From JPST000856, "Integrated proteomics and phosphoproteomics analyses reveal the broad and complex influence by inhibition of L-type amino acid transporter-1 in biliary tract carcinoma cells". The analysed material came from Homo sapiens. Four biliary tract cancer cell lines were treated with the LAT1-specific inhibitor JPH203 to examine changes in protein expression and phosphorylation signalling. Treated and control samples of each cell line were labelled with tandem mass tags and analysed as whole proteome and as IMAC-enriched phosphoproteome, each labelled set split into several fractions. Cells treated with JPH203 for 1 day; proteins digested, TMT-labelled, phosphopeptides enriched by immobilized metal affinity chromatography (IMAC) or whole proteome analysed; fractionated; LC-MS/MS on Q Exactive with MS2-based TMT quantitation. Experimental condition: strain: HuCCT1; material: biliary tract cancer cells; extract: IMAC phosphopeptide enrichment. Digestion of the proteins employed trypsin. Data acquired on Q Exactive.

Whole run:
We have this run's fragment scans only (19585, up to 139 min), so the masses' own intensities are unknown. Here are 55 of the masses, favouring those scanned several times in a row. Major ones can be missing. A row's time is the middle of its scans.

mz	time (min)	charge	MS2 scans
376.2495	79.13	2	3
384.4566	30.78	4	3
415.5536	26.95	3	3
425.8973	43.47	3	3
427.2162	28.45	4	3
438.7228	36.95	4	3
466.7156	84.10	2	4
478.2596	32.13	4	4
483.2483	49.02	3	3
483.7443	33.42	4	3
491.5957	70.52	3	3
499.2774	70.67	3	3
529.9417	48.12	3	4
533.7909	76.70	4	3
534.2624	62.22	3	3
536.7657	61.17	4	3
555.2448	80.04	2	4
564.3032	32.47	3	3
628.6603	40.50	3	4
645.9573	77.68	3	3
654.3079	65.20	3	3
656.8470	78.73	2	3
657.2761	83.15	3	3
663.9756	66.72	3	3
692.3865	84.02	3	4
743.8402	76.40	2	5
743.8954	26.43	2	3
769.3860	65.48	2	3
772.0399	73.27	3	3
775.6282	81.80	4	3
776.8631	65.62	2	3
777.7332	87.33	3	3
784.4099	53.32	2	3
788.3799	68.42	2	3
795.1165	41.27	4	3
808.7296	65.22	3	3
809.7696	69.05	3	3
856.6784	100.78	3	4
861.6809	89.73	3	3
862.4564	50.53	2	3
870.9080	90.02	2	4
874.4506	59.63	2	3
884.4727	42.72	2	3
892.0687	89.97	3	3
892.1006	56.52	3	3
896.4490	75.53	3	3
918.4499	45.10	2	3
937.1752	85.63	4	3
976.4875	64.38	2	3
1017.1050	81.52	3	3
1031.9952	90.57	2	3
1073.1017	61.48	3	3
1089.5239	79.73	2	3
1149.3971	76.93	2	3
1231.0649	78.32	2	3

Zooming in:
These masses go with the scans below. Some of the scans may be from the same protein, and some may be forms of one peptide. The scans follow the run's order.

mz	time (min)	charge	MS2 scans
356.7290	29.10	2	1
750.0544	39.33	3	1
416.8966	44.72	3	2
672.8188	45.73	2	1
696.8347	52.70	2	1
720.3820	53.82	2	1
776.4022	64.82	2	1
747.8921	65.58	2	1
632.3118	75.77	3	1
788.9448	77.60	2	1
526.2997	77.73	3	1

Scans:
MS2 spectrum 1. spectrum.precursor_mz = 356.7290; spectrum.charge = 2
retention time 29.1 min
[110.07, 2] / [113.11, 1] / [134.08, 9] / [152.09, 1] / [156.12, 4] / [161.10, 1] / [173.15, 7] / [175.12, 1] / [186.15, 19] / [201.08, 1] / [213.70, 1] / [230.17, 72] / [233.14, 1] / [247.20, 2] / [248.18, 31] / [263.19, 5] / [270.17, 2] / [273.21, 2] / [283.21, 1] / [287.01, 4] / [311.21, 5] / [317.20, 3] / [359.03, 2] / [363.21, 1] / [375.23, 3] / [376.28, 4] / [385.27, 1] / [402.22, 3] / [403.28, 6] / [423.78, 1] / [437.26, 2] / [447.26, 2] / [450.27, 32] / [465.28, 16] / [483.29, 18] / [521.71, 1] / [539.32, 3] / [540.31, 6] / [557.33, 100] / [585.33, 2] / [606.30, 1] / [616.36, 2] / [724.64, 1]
Marked peaks: no ion series assigned
Peptide call: unidentified

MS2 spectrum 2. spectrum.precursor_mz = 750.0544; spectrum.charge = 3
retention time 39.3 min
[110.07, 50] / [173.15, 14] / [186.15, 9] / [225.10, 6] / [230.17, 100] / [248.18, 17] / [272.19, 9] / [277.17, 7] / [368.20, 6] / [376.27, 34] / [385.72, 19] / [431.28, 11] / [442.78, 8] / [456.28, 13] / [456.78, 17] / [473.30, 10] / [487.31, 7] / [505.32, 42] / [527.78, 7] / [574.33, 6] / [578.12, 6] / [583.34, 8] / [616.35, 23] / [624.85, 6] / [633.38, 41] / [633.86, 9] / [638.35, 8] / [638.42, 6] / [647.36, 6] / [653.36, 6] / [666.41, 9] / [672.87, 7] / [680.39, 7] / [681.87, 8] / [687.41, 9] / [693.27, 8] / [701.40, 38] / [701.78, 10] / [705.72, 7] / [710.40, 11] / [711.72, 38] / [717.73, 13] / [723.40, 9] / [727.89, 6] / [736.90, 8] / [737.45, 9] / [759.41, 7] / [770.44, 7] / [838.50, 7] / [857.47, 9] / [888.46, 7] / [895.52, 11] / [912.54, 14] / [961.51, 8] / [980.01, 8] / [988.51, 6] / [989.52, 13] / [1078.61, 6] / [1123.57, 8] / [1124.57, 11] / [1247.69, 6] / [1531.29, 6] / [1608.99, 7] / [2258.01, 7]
Marked peaks: y1 +K(tmt) = 376.27, y2 +E = 505.32, y3 +Q = 633.38, y4 +H = 770.44, y4(2+) = 385.72, y5 +S = 857.47, b2 +(tmt)-SR = 473.30, b7 = 912.54, b7(2+) = 456.78, y2-H2O = 487.31, y3-NH3 = 616.35, y7-H3PO4(2+) = 527.78, b2-NH3 = 456.28, b3-NH3(2+) = 277.17, b4-NH3 = 666.41, b5-NH3 = 737.45, b6-NH3 = 838.50, b7-NH3 = 895.52, b9-H2O = 1078.61, b11-H3PO4(2+) = 647.36, b13-H3PO4(2+) = 759.41, internal-SH = 225.10, imm H = 110.07, tag ion = 230.17
Peptide call: (tmt)-SRPLATGPSS(ph)QSHQEK(tmt)
Assignment confidence: fairly high, 85%
Not ruled out: (tmt)-SRPLATGPS(ph)SQSHQEK(tmt) (very low, 15%)
Same sequence; the site is what is uncertain.

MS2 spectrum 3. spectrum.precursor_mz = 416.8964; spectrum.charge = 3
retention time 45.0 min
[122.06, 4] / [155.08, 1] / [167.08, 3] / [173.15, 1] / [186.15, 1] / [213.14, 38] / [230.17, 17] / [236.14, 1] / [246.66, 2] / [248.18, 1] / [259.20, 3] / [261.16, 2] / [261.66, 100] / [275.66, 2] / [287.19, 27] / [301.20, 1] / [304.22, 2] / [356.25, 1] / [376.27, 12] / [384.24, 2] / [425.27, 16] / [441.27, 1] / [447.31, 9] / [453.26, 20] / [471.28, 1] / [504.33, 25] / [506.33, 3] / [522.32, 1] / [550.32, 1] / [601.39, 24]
Marked peaks: y1 +K(tmt) = 376.27, y2 +A = 447.31, y3 +G = 504.33, y4 +P = 601.39, y4(2+) = 301.20, b1 +(tmt)-G = 287.19, b2 +P = 384.24, b3-H3PO4 = 453.26, b4-H3PO4 = 550.32, a1 = 259.20, a2 = 356.25, tag ion = 230.17
Peptide call: (tmt)-GPS(ph)PPGAK(tmt)
Assignment confidence: high, 99%

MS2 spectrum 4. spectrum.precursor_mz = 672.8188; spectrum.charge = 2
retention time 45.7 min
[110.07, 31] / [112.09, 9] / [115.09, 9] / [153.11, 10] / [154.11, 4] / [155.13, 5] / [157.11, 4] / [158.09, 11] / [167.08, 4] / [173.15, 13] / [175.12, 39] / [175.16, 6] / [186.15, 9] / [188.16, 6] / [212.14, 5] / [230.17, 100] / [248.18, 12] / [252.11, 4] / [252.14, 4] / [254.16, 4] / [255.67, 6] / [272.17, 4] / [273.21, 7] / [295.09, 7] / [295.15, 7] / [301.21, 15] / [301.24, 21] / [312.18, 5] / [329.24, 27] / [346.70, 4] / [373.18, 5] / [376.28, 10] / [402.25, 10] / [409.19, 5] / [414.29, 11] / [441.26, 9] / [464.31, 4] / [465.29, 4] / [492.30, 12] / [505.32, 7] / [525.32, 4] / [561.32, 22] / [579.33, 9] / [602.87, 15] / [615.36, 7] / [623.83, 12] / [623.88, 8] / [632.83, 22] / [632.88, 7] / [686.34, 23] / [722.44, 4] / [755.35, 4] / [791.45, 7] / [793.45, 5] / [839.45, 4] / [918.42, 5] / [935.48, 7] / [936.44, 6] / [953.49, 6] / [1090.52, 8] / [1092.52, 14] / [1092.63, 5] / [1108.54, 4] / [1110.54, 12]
Marked peaks: y1 +R = 175.12, y2 +H = 312.18, y5 +PYN = 686.34, b1 +(tmt)-V = 329.24, b2 +Y = 492.30, y1-H2O = 157.11, y1-NH3 = 158.09, y3-NH3 = 409.19, y6-H3PO4 = 755.35, y7-H3PO4 = 918.42, b3-H3PO4 = 561.32, b6-H3PO4 = 935.48, a1 = 301.24, a2 = 464.31, precursor-H3PO4(2+) = 623.83, imm H = 110.07, imm R-NH3 = 112.09, tag ion = 230.17
Peptide call: (tmt)-VYS(ph)PYNHR
Assignment confidence: high, 99%

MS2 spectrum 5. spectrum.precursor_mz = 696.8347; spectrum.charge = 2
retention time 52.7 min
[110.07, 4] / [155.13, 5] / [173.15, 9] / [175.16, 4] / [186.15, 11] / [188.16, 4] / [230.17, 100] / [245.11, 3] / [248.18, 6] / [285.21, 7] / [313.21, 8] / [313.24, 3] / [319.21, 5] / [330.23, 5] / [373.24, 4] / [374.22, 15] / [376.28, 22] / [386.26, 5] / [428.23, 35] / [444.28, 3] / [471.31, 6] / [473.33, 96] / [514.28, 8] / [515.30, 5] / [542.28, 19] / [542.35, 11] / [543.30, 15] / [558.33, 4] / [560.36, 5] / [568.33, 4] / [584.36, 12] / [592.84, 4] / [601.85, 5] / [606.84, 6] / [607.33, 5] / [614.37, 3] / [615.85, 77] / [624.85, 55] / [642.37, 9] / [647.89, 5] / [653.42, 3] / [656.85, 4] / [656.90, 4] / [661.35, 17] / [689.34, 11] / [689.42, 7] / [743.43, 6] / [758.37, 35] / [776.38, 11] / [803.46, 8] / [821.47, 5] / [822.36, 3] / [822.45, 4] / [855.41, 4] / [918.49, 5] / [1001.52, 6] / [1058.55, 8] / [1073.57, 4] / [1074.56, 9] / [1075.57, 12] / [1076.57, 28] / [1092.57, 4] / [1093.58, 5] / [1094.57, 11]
Marked peaks: y1 +K(tmt) = 376.28, y2 +P = 473.33, y3-H3PO4 = 542.35, y4-H3PO4 = 689.42, y5-H3PO4 = 803.46, y6-H3PO4 = 918.49, b2-CH4SO = 428.23, b3-CH4SO = 542.28, b4-CH4SO = 689.34, b5-H3PO4 = 822.36, tag ion = 230.17
Peptide call: (tmt)-M(ox)DNFS(ph)PK(tmt)
Assignment confidence: high, 99%

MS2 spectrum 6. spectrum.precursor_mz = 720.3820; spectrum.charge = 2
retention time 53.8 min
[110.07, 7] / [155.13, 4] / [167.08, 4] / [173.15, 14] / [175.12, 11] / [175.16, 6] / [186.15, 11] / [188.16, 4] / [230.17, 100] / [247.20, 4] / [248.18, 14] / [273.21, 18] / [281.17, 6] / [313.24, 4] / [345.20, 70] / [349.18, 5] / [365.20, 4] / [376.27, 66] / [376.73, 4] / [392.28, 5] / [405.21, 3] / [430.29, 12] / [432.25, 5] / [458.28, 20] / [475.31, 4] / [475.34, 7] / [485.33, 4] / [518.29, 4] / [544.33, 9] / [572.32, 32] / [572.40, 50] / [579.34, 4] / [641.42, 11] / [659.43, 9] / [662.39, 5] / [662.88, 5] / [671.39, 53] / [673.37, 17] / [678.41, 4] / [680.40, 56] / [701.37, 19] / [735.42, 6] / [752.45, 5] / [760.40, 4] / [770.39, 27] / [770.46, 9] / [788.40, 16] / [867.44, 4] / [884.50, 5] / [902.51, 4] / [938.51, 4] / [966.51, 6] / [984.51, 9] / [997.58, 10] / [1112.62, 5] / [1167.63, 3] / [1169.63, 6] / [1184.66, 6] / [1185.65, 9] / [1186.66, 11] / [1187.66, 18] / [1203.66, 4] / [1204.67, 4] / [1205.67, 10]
Marked peaks: y1 +K(tmt) = 376.27, y2 +V = 475.34, y3 +P = 572.40, b1 +(tmt)-D = 345.20, b2 +L = 458.28, b3 +N = 572.32, b4 +E = 701.37, y4-H3PO4 = 641.42, y5-H3PO4 = 770.46, y6-H3PO4 = 884.50, y7-H3PO4 = 997.58, b5-H3PO4 = 770.39, b6-H3PO4 = 867.44, b7-H3PO4 = 966.51, a2 = 430.29, a3 = 544.33, a4 = 673.37, precursor-H3PO4(2+) = 671.39, tag ion = 230.17
Peptide call: (tmt)-DLNES(ph)PVK(tmt)
Assignment confidence: high, 99%

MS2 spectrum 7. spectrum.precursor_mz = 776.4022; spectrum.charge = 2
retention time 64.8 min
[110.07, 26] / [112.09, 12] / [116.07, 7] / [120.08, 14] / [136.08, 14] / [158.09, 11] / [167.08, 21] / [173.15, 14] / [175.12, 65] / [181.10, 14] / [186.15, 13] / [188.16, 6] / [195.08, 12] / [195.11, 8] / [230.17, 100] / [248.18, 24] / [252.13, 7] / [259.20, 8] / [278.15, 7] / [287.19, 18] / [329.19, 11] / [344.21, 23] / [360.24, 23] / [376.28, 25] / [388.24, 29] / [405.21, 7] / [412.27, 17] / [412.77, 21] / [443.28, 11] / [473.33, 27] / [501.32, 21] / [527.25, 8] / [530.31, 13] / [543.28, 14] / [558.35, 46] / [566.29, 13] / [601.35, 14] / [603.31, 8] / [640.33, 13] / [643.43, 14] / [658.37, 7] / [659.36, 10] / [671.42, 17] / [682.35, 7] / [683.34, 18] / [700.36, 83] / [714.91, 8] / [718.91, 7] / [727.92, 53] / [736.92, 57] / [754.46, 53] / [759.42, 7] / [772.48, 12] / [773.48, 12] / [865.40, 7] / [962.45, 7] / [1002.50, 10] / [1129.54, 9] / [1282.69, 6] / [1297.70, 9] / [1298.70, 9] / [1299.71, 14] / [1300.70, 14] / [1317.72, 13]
Marked peaks: y1 +R = 175.12, y3 +TE = 405.21, y5 +PT = 603.31, y6 +P = 700.36, b1 +(tmt)-G = 287.19, b2 +T = 388.24, b3 +L = 501.32, b4 +G = 558.35, b5 +L = 671.42, y1-NH3 = 158.09, y6-H2O = 682.35, y6-NH3 = 683.34, b6-H3PO4 = 754.46, a1 = 259.20, a2 = 360.24, a3 = 473.33, a5 = 643.43, imm R-NH3 = 112.09, tag ion = 230.17
Peptide call: (tmt)-GTLGLT(ph)PPTTER
Assignment confidence: high, 99%

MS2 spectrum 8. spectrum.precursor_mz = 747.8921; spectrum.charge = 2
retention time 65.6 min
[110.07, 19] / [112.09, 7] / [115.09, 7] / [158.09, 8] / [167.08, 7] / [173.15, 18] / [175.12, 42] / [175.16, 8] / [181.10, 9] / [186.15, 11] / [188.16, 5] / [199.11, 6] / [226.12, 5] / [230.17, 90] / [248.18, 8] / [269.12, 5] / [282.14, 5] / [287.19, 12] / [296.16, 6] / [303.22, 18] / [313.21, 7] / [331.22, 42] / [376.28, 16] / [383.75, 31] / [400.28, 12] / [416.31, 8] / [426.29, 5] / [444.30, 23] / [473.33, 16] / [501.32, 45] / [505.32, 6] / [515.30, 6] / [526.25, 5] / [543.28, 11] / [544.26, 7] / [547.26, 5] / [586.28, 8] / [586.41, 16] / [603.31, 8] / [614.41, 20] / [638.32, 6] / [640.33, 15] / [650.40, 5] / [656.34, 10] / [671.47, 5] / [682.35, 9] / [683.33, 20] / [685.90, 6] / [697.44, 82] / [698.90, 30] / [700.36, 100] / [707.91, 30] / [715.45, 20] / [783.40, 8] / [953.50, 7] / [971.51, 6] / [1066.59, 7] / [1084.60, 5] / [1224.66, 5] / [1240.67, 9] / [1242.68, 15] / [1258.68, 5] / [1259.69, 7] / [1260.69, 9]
Relative to scan 7, the neutral mass is about 57.02 Da lighter. Recurring here: that scan's y1, y5 and y6. Shifted by that mass: scan 7's b2 to 331.22 (b1 here), b3 to 444.30 (b2 here), b4 to 501.32 (b3 here), b5 to 614.41 (b4 here).
Marked peaks: y1 +R = 175.12, y5 = 603.31, y6 +P = 700.36, b1 +(tmt)-T = 331.22, b2 +L = 444.30, b3 +G = 501.32, b4 +L = 614.41, y1-NH3 = 158.09, y5-NH3 = 586.28, y6-H2O = 682.35, y6-NH3 = 683.33, y7-H3PO4 = 783.40, y9-H3PO4 = 953.50, y10-H3PO4 = 1066.59, b2-H2O = 426.29, b5-H3PO4 = 697.44, b7-H2O = 971.51, a1 = 303.22, a2 = 416.31, a3 = 473.33, a4 = 586.41, precursor-H3PO4(2+) = 698.90, internal-PT-H2O = 181.10, internal-PT = 199.11, internal-PPT = 296.16, internal-PPTTE = 526.25, imm R-NH3 = 112.09, tag ion = 230.17
Peptide call: (tmt)-TLGLT(ph)PPTTER
Assignment confidence: high, 99%

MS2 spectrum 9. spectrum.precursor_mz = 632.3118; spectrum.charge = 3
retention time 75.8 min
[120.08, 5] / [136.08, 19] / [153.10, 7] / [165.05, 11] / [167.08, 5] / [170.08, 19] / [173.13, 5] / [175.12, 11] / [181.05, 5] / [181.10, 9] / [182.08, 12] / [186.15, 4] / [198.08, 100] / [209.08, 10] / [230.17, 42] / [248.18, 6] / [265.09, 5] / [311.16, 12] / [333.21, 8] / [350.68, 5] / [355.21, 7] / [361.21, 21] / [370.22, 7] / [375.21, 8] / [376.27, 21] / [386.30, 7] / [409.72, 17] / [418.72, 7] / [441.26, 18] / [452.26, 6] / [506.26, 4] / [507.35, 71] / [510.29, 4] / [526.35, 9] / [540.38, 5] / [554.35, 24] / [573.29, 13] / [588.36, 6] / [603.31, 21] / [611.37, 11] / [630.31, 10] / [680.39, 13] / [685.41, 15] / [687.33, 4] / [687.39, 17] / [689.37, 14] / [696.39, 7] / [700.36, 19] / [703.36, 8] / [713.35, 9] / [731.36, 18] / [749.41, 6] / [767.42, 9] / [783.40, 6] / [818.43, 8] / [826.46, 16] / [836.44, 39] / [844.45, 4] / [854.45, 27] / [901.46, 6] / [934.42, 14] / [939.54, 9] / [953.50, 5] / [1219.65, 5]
Compared with scan 7, the neutral mass is about 343.12 Da heavier. Shared peaks include that scan's y1, y5 and y6. Moved by the same mass: scan 7's b1 to 630.31 (b4 here), b2 to 731.36 (b5 here), b3 to 844.45 (b6 here), b4 to 901.46 (b7 here).
Marked peaks: y1 +R = 175.12, y4 +TTE = 506.26, y5 +P = 603.31, y6 +P = 700.36, y6(2+) = 350.68, b1 +(tmt)-M = 361.21, b3 +PD = 573.29, b4 +G = 630.31, b5 +T = 731.36, b6 +L = 844.45, b7 +G = 901.46, y7-H3PO4 = 783.40, y9-H3PO4 = 953.50, b5-H2O = 713.35, a1 = 333.21, a5 = 703.36, tag ion = 230.17
Peptide call: (tmt)-MPDGTLGLT(ph)PPTTER
Assignment confidence: high, 99%

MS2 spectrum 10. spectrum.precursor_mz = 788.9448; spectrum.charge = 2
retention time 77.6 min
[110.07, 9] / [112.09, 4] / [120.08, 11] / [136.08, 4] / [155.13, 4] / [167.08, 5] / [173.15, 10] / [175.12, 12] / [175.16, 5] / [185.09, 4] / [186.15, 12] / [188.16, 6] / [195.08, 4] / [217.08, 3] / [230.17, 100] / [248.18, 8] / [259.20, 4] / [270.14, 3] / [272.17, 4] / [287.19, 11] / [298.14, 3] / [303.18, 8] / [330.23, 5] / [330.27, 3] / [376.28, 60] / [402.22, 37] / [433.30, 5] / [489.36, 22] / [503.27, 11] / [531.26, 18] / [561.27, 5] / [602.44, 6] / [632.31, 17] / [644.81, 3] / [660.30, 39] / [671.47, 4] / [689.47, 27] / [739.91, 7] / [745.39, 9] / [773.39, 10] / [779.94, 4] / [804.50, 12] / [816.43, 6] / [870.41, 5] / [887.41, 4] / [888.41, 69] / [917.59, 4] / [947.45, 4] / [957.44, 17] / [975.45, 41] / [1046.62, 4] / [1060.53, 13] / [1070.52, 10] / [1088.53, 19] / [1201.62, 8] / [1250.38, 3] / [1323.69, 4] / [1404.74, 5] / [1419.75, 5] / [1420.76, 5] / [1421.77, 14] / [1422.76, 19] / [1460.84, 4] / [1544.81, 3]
Marked peaks: y1 +K(tmt) = 376.28, y2 +I = 489.36, y3 +L = 602.44, y4 +S = 689.47, y5 +D = 804.50, y6 +L = 917.59, y7 +E = 1046.62, b1 +(tmt)-G = 287.19, b2 +D = 402.22, b3 +E = 531.26, b4 +E = 660.30, b5 +L = 773.39, b6 +D = 888.41, b7 +S = 975.45, b8 +L = 1088.53, b9 +I = 1201.62, y4-H2O = 671.47, b6-H2O = 870.41, b7-H2O = 957.44, b8-H2O = 1070.52, a1 = 259.20, a3 = 503.27, a4 = 632.31, a5 = 745.39, a7 = 947.45, a8 = 1060.53, precursor-H2O(2+) = 779.94, tag ion = 230.17
Peptide call: (tmt)-GDEELDSLIK(tmt)
Assignment confidence: high, 99%

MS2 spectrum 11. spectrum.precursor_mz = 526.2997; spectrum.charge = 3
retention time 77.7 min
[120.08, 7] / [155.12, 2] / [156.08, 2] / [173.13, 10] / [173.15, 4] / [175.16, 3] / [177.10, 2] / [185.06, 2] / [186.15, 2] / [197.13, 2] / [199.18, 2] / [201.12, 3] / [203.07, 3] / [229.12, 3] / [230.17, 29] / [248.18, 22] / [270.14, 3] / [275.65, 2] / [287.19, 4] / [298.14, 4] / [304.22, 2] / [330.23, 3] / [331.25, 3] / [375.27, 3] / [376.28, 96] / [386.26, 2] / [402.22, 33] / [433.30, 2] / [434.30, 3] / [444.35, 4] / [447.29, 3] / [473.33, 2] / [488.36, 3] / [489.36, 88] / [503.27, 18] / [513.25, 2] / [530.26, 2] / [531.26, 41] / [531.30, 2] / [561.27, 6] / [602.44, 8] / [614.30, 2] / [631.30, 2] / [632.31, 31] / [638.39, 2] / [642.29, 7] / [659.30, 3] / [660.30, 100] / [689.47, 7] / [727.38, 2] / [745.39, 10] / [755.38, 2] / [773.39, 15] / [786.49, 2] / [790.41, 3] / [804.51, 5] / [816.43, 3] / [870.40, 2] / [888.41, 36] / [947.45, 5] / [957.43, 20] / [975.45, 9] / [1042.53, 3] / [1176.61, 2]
The same neutral mass as scan 10, in a different charge state and at about the same time. Recurring here: scan 10's b5, b6, b7, y1, y2, y3, y4 and y5.
Marked peaks: y1 +K(tmt) = 376.28, y2 +I = 489.36, y3 +L = 602.44, y4 +S = 689.47, y5 +D = 804.51, b1 +(tmt)-G = 287.19, b2 +D = 402.22, b3 +E = 531.26, b4 +E = 660.30, b5 +L = 773.39, b6 +D = 888.41, b7 +S = 975.45, y5-H2O = 786.49, b3-H2O = 513.25, b4-H2O = 642.29, b5-H2O = 755.38, b6-H2O = 870.40, b7-H2O = 957.43, a3 = 503.27, a4 = 632.31, a5 = 745.39, a7 = 947.45, internal-SL-CO = 173.13, internal-DS-H2O = 185.06, internal-SL = 201.12, internal-DS = 203.07, internal-LD = 229.12, tag ion = 230.17
Peptide call: (tmt)-GDEELDSLIK(tmt)
Assignment confidence: high, 99%

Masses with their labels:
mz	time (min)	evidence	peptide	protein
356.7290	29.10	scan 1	unlabelled	-
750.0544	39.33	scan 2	(tmt)-SRPLATGPSS(ph)QSHQEK(tmt) (site uncertain)	UIMC1
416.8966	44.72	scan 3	(tmt)-GPS(ph)PPGAK(tmt)	WRNIP1
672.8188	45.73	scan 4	(tmt)-VYS(ph)PYNHR	TOPORS
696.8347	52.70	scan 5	(tmt)-M(ox)DNFS(ph)PK(tmt)	TOPORS
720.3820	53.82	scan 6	(tmt)-DLNES(ph)PVK(tmt)	UIMC1
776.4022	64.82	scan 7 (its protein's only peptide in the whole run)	(tmt)-GTLGLT(ph)PPTTER	NONO (rests on one peptide)
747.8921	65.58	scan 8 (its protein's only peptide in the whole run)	(tmt)-TLGLT(ph)PPTTER	NONO (rests on one peptide)
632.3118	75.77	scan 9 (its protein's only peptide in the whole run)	(tmt)-MPDGTLGLT(ph)PPTTER	NONO (rests on one peptide)
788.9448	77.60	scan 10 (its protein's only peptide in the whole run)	(tmt)-GDEELDSLIK(tmt)	H2AZ1 (or a close relative) (rests on one peptide)
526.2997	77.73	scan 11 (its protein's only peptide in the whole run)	(tmt)-GDEELDSLIK(tmt)	H2AZ1 (or a close relative) (rests on one peptide)

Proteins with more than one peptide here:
- Scans 2 and 6: 2 peptides of BRCA1-A complex subunit RAP80 (UIMC1, Q96RL1). These scans cover residues 131-146 and 673-680 of its 719 residues.
- Scans 4 and 5: 2 peptides of E3 ubiquitin-protein ligase Topors (TOPORS, Q9NS56). These scans cover residues 77-83 and 583-590 of its 1045 residues.
- Scans 7, 8 and 9: 3 peptides of Non-POU domain-containing octamer-binding protein (NONO, Q15233). These scans cover residues 420-434 of its 471 residues.